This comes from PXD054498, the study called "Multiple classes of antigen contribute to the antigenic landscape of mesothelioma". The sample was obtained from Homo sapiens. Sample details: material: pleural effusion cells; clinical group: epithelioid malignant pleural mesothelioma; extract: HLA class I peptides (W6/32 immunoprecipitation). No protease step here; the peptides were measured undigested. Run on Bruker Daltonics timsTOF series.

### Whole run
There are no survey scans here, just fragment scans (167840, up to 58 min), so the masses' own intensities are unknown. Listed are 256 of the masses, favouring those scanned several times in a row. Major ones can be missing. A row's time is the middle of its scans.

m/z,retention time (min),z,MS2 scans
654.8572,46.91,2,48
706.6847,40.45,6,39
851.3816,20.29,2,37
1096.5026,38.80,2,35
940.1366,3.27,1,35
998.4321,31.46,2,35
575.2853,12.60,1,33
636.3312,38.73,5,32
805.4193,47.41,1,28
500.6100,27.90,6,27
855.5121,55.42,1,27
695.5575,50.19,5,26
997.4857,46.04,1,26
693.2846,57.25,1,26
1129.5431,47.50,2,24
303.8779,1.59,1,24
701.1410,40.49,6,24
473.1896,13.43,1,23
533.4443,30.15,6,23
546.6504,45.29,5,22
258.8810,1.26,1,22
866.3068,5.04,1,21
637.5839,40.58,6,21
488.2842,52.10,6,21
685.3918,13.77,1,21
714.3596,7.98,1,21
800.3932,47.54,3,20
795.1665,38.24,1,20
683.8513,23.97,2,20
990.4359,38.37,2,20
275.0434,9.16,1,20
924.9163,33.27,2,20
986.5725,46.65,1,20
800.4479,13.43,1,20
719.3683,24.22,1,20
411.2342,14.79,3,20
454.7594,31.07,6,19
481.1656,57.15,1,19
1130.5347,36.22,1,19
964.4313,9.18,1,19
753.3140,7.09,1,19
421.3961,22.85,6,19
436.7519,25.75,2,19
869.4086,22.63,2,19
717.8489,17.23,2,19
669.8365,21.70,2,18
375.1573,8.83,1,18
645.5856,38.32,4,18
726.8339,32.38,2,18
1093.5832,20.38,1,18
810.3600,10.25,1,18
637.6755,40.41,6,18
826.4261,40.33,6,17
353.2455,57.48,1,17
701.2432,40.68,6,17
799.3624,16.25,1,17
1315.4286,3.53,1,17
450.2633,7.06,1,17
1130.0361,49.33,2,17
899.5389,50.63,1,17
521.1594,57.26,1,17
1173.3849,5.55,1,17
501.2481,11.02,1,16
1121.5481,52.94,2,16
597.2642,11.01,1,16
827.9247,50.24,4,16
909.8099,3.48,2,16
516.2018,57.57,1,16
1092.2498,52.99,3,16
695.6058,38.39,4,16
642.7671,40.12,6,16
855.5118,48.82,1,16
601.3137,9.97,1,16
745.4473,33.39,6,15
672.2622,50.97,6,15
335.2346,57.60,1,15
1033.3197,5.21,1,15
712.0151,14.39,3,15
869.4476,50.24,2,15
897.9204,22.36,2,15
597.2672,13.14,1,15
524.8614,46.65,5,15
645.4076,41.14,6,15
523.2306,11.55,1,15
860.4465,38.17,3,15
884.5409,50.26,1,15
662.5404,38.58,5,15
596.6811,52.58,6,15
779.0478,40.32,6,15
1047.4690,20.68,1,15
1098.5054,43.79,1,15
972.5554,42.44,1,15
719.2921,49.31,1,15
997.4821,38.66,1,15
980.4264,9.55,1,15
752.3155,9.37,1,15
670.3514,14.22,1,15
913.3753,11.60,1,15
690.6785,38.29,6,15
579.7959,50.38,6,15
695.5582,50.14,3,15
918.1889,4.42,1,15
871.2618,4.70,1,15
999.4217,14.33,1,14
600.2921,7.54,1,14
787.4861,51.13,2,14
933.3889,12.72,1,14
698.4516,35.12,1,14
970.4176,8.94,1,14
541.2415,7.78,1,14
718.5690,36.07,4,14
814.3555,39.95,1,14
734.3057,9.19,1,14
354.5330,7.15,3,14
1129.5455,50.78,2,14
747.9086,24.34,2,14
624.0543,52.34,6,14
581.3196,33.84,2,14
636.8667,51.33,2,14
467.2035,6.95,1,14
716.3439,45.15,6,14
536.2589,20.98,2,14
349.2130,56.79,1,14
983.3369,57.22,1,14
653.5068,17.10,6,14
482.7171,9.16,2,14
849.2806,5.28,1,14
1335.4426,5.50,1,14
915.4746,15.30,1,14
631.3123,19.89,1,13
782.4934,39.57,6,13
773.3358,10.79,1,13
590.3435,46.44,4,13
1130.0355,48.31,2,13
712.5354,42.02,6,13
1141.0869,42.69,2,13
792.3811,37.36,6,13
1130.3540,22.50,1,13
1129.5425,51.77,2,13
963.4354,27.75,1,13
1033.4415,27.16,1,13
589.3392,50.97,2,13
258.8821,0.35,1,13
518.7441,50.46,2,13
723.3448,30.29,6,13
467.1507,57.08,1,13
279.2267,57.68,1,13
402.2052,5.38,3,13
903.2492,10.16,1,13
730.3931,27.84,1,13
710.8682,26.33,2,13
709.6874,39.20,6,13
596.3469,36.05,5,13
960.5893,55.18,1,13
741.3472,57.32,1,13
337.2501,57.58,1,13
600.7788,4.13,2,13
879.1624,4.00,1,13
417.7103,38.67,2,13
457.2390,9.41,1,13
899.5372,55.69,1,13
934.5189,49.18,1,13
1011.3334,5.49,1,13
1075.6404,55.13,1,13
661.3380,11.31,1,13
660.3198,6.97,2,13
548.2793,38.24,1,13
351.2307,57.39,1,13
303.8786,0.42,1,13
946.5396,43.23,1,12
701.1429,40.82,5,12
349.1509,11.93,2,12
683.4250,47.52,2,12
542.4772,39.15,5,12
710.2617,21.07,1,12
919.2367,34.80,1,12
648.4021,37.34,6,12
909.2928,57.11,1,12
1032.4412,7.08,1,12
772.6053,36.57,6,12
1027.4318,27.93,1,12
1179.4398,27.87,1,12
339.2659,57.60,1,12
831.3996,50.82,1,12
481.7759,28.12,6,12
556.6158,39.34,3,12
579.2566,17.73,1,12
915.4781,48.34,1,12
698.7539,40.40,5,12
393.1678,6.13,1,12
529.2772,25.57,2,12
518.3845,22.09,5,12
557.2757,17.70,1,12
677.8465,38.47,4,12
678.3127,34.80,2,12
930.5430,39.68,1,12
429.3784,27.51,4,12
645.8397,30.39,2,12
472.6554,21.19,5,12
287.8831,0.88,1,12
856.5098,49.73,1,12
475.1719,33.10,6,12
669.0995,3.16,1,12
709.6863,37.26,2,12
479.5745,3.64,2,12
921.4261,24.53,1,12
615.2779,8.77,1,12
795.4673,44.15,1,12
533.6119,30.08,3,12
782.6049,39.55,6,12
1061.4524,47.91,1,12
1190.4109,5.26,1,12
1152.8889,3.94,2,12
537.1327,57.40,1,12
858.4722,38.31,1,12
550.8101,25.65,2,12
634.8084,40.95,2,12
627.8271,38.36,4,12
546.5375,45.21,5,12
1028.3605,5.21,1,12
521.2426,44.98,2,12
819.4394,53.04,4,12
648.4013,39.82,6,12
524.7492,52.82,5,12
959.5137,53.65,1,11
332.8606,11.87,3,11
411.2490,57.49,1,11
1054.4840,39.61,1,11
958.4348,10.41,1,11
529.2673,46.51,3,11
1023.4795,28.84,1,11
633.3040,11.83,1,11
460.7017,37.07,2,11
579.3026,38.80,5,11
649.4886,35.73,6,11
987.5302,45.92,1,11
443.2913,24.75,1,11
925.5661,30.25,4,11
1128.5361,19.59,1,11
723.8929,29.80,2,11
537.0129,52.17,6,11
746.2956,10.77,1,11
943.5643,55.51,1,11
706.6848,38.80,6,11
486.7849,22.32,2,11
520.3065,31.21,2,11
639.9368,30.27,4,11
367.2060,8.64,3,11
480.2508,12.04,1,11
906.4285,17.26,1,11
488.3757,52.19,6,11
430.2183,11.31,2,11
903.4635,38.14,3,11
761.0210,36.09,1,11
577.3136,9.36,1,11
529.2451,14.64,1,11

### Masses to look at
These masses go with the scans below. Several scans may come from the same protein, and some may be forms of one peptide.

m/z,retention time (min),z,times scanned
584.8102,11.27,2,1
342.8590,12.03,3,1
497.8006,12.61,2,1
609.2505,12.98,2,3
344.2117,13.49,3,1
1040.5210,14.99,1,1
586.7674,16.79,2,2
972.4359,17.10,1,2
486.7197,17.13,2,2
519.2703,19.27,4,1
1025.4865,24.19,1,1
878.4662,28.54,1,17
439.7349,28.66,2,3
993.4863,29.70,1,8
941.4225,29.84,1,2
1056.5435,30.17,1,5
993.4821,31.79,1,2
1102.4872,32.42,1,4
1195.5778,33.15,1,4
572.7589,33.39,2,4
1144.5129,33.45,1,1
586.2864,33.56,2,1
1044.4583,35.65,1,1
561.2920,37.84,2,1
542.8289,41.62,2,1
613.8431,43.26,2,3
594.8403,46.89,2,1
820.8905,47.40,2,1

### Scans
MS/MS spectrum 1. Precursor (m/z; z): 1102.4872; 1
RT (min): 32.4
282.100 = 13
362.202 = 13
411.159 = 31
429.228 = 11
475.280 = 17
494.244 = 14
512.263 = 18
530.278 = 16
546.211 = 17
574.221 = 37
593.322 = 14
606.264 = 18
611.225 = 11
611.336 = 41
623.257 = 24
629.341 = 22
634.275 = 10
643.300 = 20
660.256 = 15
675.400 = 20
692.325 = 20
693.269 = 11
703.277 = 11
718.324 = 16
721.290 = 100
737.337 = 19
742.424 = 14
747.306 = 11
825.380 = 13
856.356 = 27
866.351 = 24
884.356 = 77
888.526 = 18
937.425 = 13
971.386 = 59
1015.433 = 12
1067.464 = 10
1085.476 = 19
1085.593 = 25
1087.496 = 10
Fragment ions: 411.159 b4 | 574.221 b5 | 692.325 y5 | 703.277 b6-H2O | 721.290 b6 | 856.356 a7 | 866.351 b7-H2O | 884.356 b7 | 971.386 b8 | 1015.433 y8
ID: SHGEYFYSL
ID confidence: 0.99
From: DNA-dependent protein kinase catalytic subunit (PRKDC, P78527)

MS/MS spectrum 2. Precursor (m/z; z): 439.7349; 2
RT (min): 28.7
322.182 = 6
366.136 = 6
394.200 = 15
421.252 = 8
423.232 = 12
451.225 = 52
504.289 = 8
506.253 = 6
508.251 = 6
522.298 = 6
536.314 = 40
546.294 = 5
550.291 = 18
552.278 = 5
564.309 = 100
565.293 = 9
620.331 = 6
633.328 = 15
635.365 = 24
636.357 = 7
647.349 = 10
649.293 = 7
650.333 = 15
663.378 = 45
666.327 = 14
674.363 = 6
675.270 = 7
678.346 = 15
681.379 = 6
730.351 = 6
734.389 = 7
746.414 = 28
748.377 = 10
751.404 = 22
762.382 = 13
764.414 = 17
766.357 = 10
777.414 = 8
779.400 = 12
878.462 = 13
Fragment ions: 394.200 y3 | 451.225 y4 | 546.294 y5-H2O | 564.309 y5 | 663.378 y6 | 777.414 y8 | 878.462 precursor
ID: TGGVIGIDF
ID confidence: 0.95
From: DNA-dependent protein kinase catalytic subunit (PRKDC, P78527)

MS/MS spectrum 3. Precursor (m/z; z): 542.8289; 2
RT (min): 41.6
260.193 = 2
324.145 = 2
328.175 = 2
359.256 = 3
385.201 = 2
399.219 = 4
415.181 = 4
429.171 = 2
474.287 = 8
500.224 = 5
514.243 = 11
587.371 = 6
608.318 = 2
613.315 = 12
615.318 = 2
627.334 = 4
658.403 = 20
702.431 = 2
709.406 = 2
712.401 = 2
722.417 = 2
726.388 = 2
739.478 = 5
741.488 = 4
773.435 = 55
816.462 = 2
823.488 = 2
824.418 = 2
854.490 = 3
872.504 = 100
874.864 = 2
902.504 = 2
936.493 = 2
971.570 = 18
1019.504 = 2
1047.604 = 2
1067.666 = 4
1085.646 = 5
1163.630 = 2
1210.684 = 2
Fragment ions: 260.193 y2 | 359.256 y3 | 385.201 internal-VVDA | 399.219 internal-VDAI | 415.181 internal-DAID | 474.287 y4 | 587.371 y5 | 658.403 y6 | 726.388 b7 | 773.435 y7 | 854.490 y8-H2O | 872.504 y8 | 971.570 y9
ID: IVVDAIDVLK
ID confidence: 0.99
From: DNA-dependent protein kinase catalytic subunit (PRKDC, P78527)

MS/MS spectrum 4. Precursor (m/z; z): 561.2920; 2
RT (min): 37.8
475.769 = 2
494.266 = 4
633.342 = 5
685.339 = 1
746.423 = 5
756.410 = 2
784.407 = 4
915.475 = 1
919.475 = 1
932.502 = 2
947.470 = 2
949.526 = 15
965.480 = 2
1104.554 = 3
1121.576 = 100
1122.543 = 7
Fragment ions: 494.266 y4 | 633.342 y5-NH3 | 685.339 b6 | 746.423 y6-NH3 | 756.410 a7 | 784.407 b7 | 919.475 a8 | 932.502 y7-NH3 | 947.470 b8 | 949.526 y7 | 1121.576 precursor
ID: GDWLRGVYR
ID confidence: 0.99
From: Mitochondrial import receptor subunit TOM6 homolog (TOMM6, Q96B49)

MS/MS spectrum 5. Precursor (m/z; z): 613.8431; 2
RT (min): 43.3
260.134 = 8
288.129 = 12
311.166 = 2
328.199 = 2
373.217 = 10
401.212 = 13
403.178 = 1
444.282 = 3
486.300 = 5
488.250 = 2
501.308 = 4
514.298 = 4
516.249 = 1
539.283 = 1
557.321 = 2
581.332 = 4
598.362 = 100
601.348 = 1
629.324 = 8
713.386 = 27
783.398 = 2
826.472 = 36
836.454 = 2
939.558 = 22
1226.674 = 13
Fragment ions: none made
ID: unassigned

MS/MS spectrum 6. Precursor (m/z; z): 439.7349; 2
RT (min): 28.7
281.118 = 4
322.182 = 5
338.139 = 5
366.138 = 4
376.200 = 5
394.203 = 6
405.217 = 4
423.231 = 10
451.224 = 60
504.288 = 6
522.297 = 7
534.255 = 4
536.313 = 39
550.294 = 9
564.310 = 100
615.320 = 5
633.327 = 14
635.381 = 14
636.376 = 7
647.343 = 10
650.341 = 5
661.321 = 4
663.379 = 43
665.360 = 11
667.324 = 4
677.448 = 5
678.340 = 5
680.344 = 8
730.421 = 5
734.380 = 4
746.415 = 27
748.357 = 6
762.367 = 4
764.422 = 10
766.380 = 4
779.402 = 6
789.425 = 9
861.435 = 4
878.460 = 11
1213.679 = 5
The same precursor as scan 2 and at about the same time. Recurring here: scan 2's y3, y4, y5 and y6.
Fragment ions: 281.118 y2 | 394.203 y3 | 451.224 y4 | 564.310 y5 | 663.379 y6
ID: TGGVIGIDF
ID confidence: 0.98
From: DNA-dependent protein kinase catalytic subunit (PRKDC, P78527)

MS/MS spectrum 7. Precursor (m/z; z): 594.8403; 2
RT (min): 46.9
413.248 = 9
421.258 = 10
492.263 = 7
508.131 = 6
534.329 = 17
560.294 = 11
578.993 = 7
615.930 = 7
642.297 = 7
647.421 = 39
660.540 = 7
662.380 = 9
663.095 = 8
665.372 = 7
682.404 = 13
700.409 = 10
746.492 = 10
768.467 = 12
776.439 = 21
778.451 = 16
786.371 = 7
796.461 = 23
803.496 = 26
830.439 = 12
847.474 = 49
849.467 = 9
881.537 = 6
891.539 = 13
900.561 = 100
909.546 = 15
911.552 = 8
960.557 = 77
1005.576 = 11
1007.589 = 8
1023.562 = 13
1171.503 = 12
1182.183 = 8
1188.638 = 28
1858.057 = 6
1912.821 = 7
Fragment ions: 665.372 b6-H2O | 768.467 a7 | 776.439 y6 | 778.451 b7-H2O | 796.461 b7 | 830.439 y7-NH3 | 847.474 y7 | 891.539 b8-H2O | 909.546 b8 | 960.557 y8 | 1005.576 b9-H2O
ID: EVLANRLLNF
ID confidence: 0.99
From: DNA-dependent protein kinase catalytic subunit (PRKDC, P78527)
Likely also present: ESAPGVLIVRF (2+, m/z 594.34): 421.258 y3 | 534.329 y4 | 647.421 y5 | 746.492 y6 | 900.561 y8

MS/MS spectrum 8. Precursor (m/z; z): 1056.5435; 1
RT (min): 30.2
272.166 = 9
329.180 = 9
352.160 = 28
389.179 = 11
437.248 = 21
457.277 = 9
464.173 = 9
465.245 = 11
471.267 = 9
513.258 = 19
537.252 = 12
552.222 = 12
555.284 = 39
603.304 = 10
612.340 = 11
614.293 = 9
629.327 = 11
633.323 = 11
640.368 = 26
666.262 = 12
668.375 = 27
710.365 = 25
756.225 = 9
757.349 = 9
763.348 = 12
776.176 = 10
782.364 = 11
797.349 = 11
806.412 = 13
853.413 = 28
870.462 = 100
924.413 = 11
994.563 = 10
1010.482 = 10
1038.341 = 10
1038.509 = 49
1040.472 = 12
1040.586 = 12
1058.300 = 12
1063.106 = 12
Fragment ions: 389.179 y3 | 555.284 b5 | 668.375 b6 | 853.413 y7-NH3 | 870.462 y7 | 1038.509 precursor-H2O
ID: SVPRDLPSW
ID confidence: 0.90
From: DNA-dependent protein kinase catalytic subunit (PRKDC, P78527)

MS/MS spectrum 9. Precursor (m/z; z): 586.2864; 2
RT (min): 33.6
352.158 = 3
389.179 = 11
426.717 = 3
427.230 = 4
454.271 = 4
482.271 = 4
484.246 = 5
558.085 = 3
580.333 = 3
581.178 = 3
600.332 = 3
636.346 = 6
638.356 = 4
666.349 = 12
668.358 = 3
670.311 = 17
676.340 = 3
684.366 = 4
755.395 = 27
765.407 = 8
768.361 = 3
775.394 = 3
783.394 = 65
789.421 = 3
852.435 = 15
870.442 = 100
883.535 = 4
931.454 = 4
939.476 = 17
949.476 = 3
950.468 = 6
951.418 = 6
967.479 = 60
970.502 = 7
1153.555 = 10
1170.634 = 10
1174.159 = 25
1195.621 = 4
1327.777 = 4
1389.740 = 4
Relative to scan 8, the neutral mass is about 115.02 Da heavier. Recurring here: scan 8's y3 and y7. Shifted by that mass: scan 8's b5 to 670.311 (b6 here), b6 to 783.394 (b7 here).
Fragment ions: 389.179 y3 | 426.717 y7-H2O 2+ | 482.271 internal-PRDL | 484.246 b9 2+ | 666.349 internal-PRDLPS | 670.311 b6 | 755.395 a7 | 783.394 b7 | 852.435 y7-H2O | 870.442 y7 | 939.476 a9 | 949.476 b9-H2O | 967.479 b9
ID: DSVPRDLPSW
ID confidence: 0.90
From: DNA-dependent protein kinase catalytic subunit (PRKDC, P78527)

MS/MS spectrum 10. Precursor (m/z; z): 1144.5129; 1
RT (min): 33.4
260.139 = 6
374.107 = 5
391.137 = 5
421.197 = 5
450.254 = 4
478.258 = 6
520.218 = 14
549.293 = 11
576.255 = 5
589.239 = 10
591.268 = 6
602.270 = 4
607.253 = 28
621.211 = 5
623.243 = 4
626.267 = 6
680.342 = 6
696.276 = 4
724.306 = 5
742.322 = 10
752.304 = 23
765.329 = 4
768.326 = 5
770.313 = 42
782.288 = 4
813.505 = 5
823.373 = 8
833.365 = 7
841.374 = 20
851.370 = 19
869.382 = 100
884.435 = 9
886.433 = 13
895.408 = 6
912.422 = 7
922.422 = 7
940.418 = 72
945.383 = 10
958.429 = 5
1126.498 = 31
Fragment ions: 260.139 internal-MK | 478.258 internal-KSYV | 520.218 b4 | 589.239 b5-H2O | 607.253 b5 | 742.322 a6 | 752.304 b6-H2O | 770.313 b6 | 851.370 b7-H2O | 869.382 b7 | 912.422 a8 | 940.418 b8 | 1126.498 precursor-H2O
ID: EMMKSYVAW
ID confidence: 0.99
From: DNA-dependent protein kinase catalytic subunit (PRKDC, P78527)

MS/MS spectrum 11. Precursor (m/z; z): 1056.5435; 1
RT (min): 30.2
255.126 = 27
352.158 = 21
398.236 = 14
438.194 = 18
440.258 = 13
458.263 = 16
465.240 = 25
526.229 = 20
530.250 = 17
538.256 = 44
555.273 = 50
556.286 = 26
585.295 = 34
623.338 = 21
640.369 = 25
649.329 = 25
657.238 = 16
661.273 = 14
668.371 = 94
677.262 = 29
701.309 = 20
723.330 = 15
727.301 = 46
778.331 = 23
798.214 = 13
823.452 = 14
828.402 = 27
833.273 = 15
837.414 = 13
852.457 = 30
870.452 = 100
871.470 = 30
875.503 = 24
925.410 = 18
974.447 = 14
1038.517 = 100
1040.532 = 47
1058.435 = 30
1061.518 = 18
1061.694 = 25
Same precursor as scan 8 and at about the same time. Recurring here: scan 8's b5, b6 and y7.
Fragment ions: 440.258 b4 | 538.256 b5-NH3 | 555.273 b5 | 556.286 b5 isotope | 640.369 a6 | 668.371 b6 | 852.457 b8 | 870.452 y7 | 871.470 y7 isotope | 1038.517 precursor-H2O
ID: SVPRDLPSW
ID confidence: 0.99
From: DNA-dependent protein kinase catalytic subunit (PRKDC, P78527)

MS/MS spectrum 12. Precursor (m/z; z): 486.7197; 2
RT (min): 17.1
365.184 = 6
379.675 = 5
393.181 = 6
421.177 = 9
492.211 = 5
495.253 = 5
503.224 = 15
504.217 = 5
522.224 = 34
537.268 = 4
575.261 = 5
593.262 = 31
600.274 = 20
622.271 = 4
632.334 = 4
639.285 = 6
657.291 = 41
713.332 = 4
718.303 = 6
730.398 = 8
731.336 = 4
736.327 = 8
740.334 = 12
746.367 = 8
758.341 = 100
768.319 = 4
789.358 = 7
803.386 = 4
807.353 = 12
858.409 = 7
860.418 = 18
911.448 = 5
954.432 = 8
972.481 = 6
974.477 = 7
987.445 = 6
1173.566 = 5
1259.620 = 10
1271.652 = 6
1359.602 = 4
Fragment ions: 379.675 y7 2+ | 393.181 internal-TGPH | 421.177 internal-GPHE | 503.224 y4 | 600.274 y5 | 639.285 y6-H2O | 657.291 y6 | 718.303 b7-H2O | 736.327 b7 | 740.334 y7-H2O | 758.341 y7 | 789.358 b8-H2O | 807.353 b8
ID: DVTGPHEAF
ID confidence: 0.99
From: Zinc finger protein with KRAB and SCAN domains 2 (ZKSCAN2, Q63HK3)

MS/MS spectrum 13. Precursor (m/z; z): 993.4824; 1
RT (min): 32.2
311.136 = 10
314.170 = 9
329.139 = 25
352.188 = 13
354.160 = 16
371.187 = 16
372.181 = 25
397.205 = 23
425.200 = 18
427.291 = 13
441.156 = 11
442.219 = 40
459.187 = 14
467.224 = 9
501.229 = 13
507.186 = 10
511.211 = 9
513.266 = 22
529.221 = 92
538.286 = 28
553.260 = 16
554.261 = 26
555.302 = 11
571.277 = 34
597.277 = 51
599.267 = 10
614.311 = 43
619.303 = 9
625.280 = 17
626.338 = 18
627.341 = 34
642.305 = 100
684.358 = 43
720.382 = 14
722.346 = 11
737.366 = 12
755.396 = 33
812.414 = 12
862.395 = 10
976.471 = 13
Fragment ions: 311.136 internal-EAQ-H2O | 329.139 internal-EAQ | 352.188 y3 | 371.187 internal-QEL | 501.229 a5 | 511.211 b5-H2O | 529.221 b5 | 614.311 a6 | 625.280 b6-NH3 | 642.305 b6 | 722.346 y6 | 737.366 b7-H2O | 755.396 b7 | 812.414 b8 | 976.471 precursor-NH3
ID: AEAQELLGY
ID confidence: 0.80
Competing matches: AEAGAELGLY [0.05]
More than one sequence is compatible with the scan.

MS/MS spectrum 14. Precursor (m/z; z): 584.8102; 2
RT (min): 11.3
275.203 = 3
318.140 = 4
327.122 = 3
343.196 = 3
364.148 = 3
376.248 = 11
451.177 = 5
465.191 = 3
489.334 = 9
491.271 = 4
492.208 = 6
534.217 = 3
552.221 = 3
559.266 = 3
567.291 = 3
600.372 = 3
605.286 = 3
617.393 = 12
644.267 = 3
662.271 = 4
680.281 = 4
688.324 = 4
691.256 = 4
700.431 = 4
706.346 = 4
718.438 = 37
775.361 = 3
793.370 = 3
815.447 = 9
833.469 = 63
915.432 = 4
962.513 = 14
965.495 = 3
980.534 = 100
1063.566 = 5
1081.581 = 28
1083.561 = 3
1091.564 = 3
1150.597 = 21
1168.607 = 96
Fragment ions: 275.203 y2 | 318.140 b3-H2O | 343.196 internal-TQI | 364.148 internal-TFD | 376.248 y3 | 451.177 b4 | 465.191 internal-TFDT | 489.334 y4 | 492.208 internal-FDTQ | 534.217 b5-H2O | 552.221 b5 | 600.372 y5-NH3 | 617.393 y5 | 662.271 b6-H2O | 680.281 b6 | 700.431 y6-H2O | 718.438 y6 | 775.361 b7-H2O | 793.370 b7 | 815.447 y7-H2O | 833.469 y7 | 962.513 y8-H2O | 980.534 y8 | 1063.566 y9-H2O | 1081.581 y9 | 1168.607 precursor
ID: STFDTQITKK
ID confidence: 0.99
From: DNA-dependent protein kinase catalytic subunit (PRKDC, P78527)

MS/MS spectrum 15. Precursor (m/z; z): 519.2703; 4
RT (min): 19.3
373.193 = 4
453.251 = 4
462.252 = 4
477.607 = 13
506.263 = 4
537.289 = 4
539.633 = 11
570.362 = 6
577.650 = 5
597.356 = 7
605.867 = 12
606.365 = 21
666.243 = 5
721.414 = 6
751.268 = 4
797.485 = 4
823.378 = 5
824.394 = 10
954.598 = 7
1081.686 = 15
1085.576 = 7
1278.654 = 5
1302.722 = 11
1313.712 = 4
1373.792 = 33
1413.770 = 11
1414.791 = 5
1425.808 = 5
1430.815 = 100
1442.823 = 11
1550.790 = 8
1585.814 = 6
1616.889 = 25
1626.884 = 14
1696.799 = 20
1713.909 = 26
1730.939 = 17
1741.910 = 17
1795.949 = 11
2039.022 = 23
Fragment ions: 477.607 y12 3+ | 539.633 y13 3+ | 570.362 y5 | 577.650 y14 3+ | 597.356 y10-NH3 2+ | 605.867 y10 2+ | 797.485 y7 | 1081.686 y9 | 1373.792 y11 | 1413.770 y12-NH3 | 1414.791 y12-NH3 isotope | 1430.815 y12 | 1616.889 y13 | 1713.909 y14-NH3 | 1730.939 y14
ID: EDVNWGYEKRNLARVPK
ID confidence: 0.99
From: Secretogranin-1 (CHGB, P05060)

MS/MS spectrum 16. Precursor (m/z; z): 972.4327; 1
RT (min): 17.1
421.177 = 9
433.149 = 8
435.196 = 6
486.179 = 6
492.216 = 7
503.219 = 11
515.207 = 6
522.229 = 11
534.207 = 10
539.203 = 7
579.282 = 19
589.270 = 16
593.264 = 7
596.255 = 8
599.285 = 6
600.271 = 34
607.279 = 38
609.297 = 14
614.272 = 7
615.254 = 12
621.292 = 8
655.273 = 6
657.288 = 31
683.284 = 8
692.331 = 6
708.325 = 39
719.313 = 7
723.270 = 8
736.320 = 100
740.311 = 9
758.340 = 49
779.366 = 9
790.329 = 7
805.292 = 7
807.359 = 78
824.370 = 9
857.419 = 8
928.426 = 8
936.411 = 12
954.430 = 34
The same neutral mass as scan 12, at another charge and at about the same time. Recurring here: scan 12's b7, b8, y4, y5, y6 and y7.
Fragment ions: 421.177 internal-GPHE | 435.196 internal-PHEA | 503.219 y4 | 579.282 a6 | 589.270 b6-H2O | 600.271 y5 | 607.279 b6 | 657.288 y6 | 708.325 a7 | 736.320 b7 | 758.340 y7 | 779.366 a8 | 807.359 b8 | 857.419 y8 | 954.430 precursor-H2O
ID: DVTGPHEAF
ID confidence: 0.99
From: Zinc finger protein with KRAB and SCAN domains 2 (ZKSCAN2, Q63HK3)

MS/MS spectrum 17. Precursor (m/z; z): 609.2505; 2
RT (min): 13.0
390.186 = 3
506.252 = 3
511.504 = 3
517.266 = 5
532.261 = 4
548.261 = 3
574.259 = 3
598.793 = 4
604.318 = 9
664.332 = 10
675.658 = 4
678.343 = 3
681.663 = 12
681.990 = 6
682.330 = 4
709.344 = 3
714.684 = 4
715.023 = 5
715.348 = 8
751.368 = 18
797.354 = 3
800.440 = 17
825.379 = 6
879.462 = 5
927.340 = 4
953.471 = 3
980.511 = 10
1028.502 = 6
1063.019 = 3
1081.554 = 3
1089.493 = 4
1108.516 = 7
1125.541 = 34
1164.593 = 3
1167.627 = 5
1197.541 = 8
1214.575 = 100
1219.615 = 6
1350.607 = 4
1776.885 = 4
Fragment ions: none made
ID: unknown

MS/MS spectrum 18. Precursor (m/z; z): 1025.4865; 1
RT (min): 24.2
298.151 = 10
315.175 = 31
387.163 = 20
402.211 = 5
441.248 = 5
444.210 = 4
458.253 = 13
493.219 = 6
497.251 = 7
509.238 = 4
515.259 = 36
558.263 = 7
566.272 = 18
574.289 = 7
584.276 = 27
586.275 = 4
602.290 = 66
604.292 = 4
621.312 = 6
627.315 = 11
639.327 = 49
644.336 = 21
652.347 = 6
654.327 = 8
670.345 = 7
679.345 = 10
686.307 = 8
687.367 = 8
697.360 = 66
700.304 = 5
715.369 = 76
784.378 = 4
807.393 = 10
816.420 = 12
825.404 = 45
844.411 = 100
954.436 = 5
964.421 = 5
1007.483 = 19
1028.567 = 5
Fragment ions: 315.175 internal-WK | 387.163 b3 | 402.211 internal-WKS | 458.253 internal-KSLE | 493.219 y4-H2O | 497.251 b4-H2O | 515.259 b4 | 574.289 a5 | 584.276 b5-H2O | 602.290 b5 | 621.312 y5-H2O | 639.327 y5 | 687.367 a6 | 697.360 b6-H2O | 715.369 b6 | 807.393 y6-H2O | 816.420 a7 | 825.404 y6 | 844.411 b7 | 954.436 y7 | 1007.483 precursor-H2O
ID: AEWKSLEY
ID confidence: 0.99
From: DNA-dependent protein kinase catalytic subunit (PRKDC, P78527)

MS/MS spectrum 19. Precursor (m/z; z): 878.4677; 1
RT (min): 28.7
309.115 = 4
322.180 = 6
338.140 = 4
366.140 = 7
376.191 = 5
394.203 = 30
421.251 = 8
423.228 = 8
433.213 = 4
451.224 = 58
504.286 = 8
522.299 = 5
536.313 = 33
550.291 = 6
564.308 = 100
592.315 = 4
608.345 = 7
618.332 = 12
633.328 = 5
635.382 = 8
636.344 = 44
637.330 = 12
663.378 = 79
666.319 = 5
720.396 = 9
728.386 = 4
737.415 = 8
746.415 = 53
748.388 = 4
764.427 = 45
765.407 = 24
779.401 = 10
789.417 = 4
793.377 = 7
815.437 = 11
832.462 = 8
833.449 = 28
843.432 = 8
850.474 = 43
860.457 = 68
Same neutral mass as scan 2, at another charge and at about the same time. Recurring here: scan 2's y3, y4, y5 and y6.
Fragment ions: 376.191 y3-H2O | 394.203 y3 | 433.213 y4-H2O | 451.224 y4 | 564.308 y5 | 663.378 y6 | 720.396 y7 | 860.457 precursor-H2O
ID: TGGVIGIDF
ID confidence: 0.90
From: DNA-dependent protein kinase catalytic subunit (PRKDC, P78527)

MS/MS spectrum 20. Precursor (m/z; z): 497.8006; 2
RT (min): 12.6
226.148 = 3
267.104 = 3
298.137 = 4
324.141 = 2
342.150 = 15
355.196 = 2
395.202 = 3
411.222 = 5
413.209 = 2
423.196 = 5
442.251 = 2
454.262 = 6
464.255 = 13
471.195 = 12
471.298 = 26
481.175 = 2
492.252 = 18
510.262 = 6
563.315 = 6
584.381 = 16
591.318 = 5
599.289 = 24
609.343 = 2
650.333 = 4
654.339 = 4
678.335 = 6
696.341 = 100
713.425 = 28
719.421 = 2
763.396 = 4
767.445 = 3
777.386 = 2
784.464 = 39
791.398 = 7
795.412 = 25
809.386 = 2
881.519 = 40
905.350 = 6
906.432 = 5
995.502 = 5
Fragment ions: 298.137 internal-PAE | 411.222 b4 | 471.298 y4 | 584.381 y5 | 713.425 y6 | 767.445 y7-NH3 | 784.464 y7 | 881.519 y8
ID: LPAELPAKR
ID confidence: 0.99
From: DNA-dependent protein kinase catalytic subunit (PRKDC, P78527)
Likely also present: AEVPKEHW (2+, m/z 498.25): 342.150 y2 | 471.195 y3 | 599.289 y4 | 654.339 b6 | 696.341 y5 | 791.398 b7 | 795.412 y6

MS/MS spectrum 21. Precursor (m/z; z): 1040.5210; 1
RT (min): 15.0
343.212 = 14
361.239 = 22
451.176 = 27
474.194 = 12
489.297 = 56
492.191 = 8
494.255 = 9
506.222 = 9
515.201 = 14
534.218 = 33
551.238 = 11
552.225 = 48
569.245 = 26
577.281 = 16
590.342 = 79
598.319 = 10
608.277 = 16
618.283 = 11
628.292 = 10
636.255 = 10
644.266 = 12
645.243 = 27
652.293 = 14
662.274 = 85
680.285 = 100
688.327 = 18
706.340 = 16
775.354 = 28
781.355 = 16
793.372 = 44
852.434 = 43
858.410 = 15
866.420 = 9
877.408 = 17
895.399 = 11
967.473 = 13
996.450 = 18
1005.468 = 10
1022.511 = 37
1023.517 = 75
Relative to scan 14, the neutral mass is about 128.09 Da lighter. Shared peaks include scan 14's b4, b5, b6 and b7. Moved by the same mass: scan 14's y4 to 361.239 (y3 here), y5 to 489.297 (y4 here), y6 to 590.342 (y5 here), y8 to 852.434 (y7 here).
Fragment ions: 361.239 y3 | 451.176 b4 | 489.297 y4 | 534.218 b5-H2O | 552.225 b5 | 590.342 y5 | 652.293 a6 | 662.274 b6-H2O | 680.285 b6 | 775.354 b7-H2O | 793.372 b7 | 852.434 y7 | 1022.511 precursor-H2O
ID: STFDTQITK
ID confidence: 0.99
From: DNA-dependent protein kinase catalytic subunit (PRKDC, P78527)

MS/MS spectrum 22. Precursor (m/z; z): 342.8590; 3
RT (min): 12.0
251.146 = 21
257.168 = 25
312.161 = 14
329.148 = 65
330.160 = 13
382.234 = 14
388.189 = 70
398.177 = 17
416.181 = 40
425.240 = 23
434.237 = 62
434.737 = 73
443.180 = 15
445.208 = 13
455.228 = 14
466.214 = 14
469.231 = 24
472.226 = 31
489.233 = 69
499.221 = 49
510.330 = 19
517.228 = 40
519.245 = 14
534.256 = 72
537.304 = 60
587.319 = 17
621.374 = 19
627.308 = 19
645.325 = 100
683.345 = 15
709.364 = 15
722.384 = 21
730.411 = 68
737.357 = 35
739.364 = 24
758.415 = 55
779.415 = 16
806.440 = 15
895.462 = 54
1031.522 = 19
Fragment ions: 251.146 y2-H2O | 329.148 b3 | 382.234 y3 | 388.189 a4 | 398.177 b4-H2O | 416.181 b4 | 489.233 a5 | 499.221 b5-H2O | 510.330 y4 | 517.228 b5 | 627.308 b6-H2O | 645.325 b6 | 730.411 a7 | 758.415 b7 | 895.462 b8
ID: GRDSTKLHL
ID confidence: 0.99
From: 5-azacytidine-induced protein 2 (AZI2, Q9H6S1)

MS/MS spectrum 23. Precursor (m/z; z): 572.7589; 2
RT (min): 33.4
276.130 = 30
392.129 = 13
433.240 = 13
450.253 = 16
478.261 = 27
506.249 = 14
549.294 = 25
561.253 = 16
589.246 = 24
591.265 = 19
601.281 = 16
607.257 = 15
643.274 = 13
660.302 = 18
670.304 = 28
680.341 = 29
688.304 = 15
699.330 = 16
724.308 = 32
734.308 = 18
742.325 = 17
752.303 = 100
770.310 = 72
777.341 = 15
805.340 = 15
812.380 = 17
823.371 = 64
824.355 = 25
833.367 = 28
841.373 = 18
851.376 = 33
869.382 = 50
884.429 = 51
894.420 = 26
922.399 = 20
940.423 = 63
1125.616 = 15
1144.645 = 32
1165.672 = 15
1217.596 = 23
Same neutral mass as scan 10, in a different charge state and at about the same time. Recurring here: that scan's b5, b6, b7 and b8.
Fragment ions: 276.130 y2 | 392.129 b3 | 478.261 internal-KSYV | 589.246 b5-H2O | 607.257 b5 | 742.325 a6 | 752.303 b6-H2O | 770.310 b6 | 851.376 b7-H2O | 869.382 b7 | 884.429 y7 | 922.399 b8-H2O | 940.423 b8
ID: EMMKSYVAW
ID confidence: 0.99
From: DNA-dependent protein kinase catalytic subunit (PRKDC, P78527)

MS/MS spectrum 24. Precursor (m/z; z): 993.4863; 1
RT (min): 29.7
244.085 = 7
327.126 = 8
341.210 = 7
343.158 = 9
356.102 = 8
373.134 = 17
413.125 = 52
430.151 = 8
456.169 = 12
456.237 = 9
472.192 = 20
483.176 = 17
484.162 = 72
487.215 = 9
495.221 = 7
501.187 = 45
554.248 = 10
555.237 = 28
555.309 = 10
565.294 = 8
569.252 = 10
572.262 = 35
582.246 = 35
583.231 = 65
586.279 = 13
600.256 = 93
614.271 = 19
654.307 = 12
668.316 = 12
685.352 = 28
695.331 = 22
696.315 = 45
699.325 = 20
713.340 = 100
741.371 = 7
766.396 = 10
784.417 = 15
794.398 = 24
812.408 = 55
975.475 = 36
Fragment ions: 341.210 internal-GAVL | 343.158 internal-DGAV | 373.134 b3 | 413.125 b4-NH3 | 430.151 b4 | 483.176 b5-H2O | 484.162 b5-NH3 | 501.187 b5 | 572.262 a6 | 582.246 b6-H2O | 583.231 b6-NH3 | 600.256 b6 | 685.352 a7 | 695.331 b7-H2O | 696.315 b7-NH3 | 713.340 b7 | 784.417 a8 | 794.398 b8-H2O | 812.408 b8 | 975.475 precursor-H2O
ID: QEDGAVLVY
ID confidence: 0.99
From: Vacuolar protein sorting-associated protein 16 homolog (VPS16, Q9H269)

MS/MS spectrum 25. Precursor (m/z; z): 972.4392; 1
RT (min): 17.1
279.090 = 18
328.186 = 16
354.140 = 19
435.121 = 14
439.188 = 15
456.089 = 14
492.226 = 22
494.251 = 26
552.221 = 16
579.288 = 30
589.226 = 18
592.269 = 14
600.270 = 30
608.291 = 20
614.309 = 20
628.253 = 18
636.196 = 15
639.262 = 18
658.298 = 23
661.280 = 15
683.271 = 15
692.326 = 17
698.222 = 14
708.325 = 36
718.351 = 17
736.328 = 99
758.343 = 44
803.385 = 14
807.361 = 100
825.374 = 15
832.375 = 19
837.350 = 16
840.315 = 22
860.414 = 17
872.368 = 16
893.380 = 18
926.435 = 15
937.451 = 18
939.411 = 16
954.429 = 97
Same precursor as scan 16 and at about the same time. The peaks in common include scan 16's b7, b8, y5 and y7.
Fragment ions: 600.270 y5 | 708.325 a7 | 736.328 b7 | 758.343 y7 | 807.361 b8 | 954.429 precursor-H2O
ID: DVTGPHEAF
ID confidence: 0.95
From: Zinc finger protein with KRAB and SCAN domains 2 (ZKSCAN2, Q63HK3)

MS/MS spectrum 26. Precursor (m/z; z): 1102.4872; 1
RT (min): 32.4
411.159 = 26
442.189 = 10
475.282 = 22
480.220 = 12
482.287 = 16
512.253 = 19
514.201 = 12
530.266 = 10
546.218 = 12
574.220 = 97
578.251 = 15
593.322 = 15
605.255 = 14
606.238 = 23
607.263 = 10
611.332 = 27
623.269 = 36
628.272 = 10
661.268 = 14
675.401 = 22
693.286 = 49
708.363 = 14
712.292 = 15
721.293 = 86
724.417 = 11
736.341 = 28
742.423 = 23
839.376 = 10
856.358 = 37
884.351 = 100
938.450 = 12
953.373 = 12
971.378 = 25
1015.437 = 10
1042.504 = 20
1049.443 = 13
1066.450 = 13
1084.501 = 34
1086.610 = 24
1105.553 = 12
Same precursor as scan 1 and at about the same time. Recurring here: that scan's b4, b5, b6, b7, b8 and y8.
Fragment ions: 411.159 b4 | 546.218 a5 | 574.220 b5 | 693.286 a6 | 721.293 b6 | 856.358 a7 | 884.351 b7 | 953.373 b8-H2O | 971.378 b8 | 1015.437 y8
ID: SHGEYFYSL
ID confidence: 0.99
From: DNA-dependent protein kinase catalytic subunit (PRKDC, P78527)

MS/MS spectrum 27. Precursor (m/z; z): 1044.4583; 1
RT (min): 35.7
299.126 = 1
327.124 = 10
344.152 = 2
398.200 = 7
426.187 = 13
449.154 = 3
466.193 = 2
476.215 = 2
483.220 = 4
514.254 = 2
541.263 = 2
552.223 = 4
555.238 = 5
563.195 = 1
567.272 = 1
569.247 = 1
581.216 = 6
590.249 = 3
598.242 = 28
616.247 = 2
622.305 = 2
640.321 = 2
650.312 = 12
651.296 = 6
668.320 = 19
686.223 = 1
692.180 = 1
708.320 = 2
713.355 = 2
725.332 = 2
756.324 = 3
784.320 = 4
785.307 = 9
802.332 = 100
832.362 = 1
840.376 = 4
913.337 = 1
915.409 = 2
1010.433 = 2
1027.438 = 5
Fragment ions: 327.124 internal-PDN | 426.187 internal-PDNV | 476.215 y4 | 483.220 internal-PDNVG | 541.263 a5 | 552.223 b5-NH3 | 569.247 b5 | 590.249 y5 | 598.242 internal-PDNVGD | 640.321 a6 | 650.312 b6-H2O | 651.296 b6-NH3 | 668.320 b6 | 708.320 b7-NH3 | 725.332 b7 | 784.320 y7-H2O | 785.307 y7-NH3 | 802.332 y7 | 840.376 b8 | 915.409 y8 | 1027.438 precursor-NH3
ID: EIPDNVGDW
ID confidence: 0.99
From: Mitochondrial import receptor subunit TOM6 homolog (TOMM6, Q96B49)

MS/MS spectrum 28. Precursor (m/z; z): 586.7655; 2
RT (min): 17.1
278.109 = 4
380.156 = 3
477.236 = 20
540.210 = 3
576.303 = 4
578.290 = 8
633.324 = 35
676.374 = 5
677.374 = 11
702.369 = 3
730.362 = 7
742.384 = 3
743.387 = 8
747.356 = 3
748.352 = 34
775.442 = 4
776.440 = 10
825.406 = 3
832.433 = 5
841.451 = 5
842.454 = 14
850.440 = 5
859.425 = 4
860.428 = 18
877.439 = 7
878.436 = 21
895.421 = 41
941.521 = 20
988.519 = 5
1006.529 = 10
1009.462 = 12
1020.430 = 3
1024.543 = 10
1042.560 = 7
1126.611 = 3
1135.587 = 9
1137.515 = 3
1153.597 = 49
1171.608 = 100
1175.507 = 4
Fragment ions: 278.109 b2 | 477.236 y4 | 540.210 b4 | 576.303 y5 | 633.324 y6 | 748.352 y7 | 895.421 y8 | 1009.462 y9
ID: YNFDGVSTNR
ID confidence: 0.99
From: Coiled-coil domain-containing protein 169 (CCDC169, A6NNP5)

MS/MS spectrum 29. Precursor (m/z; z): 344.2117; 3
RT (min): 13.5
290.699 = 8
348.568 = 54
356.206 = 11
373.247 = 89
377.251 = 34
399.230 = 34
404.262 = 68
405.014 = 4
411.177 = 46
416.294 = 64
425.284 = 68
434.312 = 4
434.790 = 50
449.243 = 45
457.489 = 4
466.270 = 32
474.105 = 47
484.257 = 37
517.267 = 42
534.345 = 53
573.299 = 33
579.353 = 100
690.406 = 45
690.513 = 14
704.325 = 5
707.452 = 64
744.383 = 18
Fragment ions: none made
ID: unassigned

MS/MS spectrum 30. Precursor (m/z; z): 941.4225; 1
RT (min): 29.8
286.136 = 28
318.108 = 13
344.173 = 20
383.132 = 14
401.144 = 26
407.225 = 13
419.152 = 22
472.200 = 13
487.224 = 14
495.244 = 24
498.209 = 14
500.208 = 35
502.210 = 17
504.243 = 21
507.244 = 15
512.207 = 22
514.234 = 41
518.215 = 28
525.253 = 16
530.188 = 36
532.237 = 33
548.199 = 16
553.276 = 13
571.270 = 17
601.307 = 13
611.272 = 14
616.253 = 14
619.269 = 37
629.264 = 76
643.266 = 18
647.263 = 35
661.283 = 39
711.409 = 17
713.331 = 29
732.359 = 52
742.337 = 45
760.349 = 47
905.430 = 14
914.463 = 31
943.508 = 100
Fragment ions: 286.136 b3 | 318.108 internal-EGM | 344.173 internal-TEL | 419.152 internal-EGMT | 500.208 b5-H2O | 507.244 y4-H2O | 518.215 b5 | 525.253 y4 | 619.269 a6 | 629.264 b6-H2O | 647.263 b6 | 732.359 a7 | 742.337 b7-H2O | 760.349 b7
ID: VEGMTELY
ID confidence: 0.99
From: DNA-dependent protein kinase catalytic subunit (PRKDC, P78527)

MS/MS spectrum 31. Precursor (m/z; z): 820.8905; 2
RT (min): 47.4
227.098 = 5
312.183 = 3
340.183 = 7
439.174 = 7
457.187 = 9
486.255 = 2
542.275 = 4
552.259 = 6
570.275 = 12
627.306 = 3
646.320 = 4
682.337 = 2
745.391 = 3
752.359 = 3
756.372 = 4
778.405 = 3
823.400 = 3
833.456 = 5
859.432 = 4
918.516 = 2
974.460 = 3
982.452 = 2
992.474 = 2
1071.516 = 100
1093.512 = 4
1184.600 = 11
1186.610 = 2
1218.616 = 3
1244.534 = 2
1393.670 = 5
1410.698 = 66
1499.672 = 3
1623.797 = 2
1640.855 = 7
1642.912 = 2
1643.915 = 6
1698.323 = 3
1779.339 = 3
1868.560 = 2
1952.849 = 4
Fragment ions: 227.098 internal-PE | 340.183 internal-PEI | 439.174 b4-H2O | 457.187 b4 | 542.275 a5 | 552.259 b5-H2O | 570.275 b5 | 646.320 y5 | 745.391 y6 | 756.372 y13 2+ | 859.432 y7 | 974.460 y8 | 1071.516 y9 | 1184.600 y10 | 1393.670 y12-NH3 | 1410.698 y12
ID: ETPEIPDNVGDWLR
ID confidence: 0.99
From: Mitochondrial import receptor subunit TOM6 homolog (TOMM6, Q96B49)

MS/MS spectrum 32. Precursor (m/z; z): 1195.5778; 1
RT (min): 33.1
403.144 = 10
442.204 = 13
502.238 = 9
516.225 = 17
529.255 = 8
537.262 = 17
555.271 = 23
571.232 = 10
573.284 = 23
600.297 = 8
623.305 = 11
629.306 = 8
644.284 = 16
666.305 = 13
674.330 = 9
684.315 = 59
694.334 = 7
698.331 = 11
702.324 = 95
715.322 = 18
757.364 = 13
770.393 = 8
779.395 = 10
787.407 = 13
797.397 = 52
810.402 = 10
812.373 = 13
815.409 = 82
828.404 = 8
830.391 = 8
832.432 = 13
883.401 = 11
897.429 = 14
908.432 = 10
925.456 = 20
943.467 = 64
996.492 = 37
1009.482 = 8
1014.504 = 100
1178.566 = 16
Fragment ions: 403.144 internal-DSAE | 555.271 b6-H2O | 573.284 b6 | 623.305 y5 | 674.330 a7 | 684.315 b7-H2O | 694.334 y6 | 702.324 b7 | 787.407 a8 | 797.397 b8-H2O | 815.409 b8 | 925.456 b9-H2O | 943.467 b9 | 996.492 b10-H2O | 1009.482 y9 | 1014.504 b10 | 1178.566 precursor-NH3
ID: SVIDSAELQAY
ID confidence: 0.99
From: DNA-dependent protein kinase catalytic subunit (PRKDC, P78527)

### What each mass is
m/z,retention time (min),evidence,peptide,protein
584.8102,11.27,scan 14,STFDTQITKK,PRKDC
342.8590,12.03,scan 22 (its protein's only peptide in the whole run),GRDSTKLHL,AZI2 (rests on one peptide)
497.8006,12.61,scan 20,LPAELPAKR,PRKDC
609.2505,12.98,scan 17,unknown,-
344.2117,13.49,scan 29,unknown,-
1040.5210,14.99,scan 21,STFDTQITK,PRKDC
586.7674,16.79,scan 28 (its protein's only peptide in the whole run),YNFDGVSTNR,CCDC169 (rests on one peptide)
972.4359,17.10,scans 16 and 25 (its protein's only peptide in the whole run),DVTGPHEAF,ZKSCAN2 (rests on one peptide)
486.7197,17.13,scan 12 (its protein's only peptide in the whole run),DVTGPHEAF,ZKSCAN2 (rests on one peptide)
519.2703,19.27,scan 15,EDVNWGYEKRNLARVPK,CHGB
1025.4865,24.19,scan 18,AEWKSLEY,PRKDC
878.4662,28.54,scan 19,TGGVIGIDF,PRKDC
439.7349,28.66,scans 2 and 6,TGGVIGIDF,PRKDC
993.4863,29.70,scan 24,QEDGAVLVY,VPS16
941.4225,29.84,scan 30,VEGMTELY,PRKDC
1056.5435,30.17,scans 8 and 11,SVPRDLPSW,PRKDC
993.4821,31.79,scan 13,AEAQELLGY (uncertain),-
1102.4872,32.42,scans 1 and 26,SHGEYFYSL,PRKDC
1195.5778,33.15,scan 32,SVIDSAELQAY,PRKDC
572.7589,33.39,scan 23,EMMKSYVAW,PRKDC
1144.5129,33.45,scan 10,EMMKSYVAW,PRKDC
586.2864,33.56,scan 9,DSVPRDLPSW,PRKDC
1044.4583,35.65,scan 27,EIPDNVGDW,TOMM6
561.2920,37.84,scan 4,GDWLRGVYR,TOMM6
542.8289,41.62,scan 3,IVVDAIDVLK,PRKDC
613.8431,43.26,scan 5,unknown,-
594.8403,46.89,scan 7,EVLANRLLNF,PRKDC
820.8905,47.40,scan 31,ETPEIPDNVGDWLR,TOMM6

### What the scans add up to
- Scans 1, 2, 3, 6, 7, 8, 9, 10, 11, 14, 18, 19, 20, 21, 23, 26, 30 and 32: 13 peptides of DNA-dependent protein kinase catalytic subunit (PRKDC, P78527). These scans cover residues 878-886, 1554-1562, 1843-1852, 1861-1870, 2116-2125, 2209-2218, 2405-2412, 2901-2909, 3006-3013, 3432-3442 and 3934-3942 of its 4128 residues.
- Scans 4, 27 and 31: 3 peptides of Mitochondrial import receptor subunit TOM6 homolog (TOMM6, Q96B49). These scans cover residues 16-33 of its 74 residues.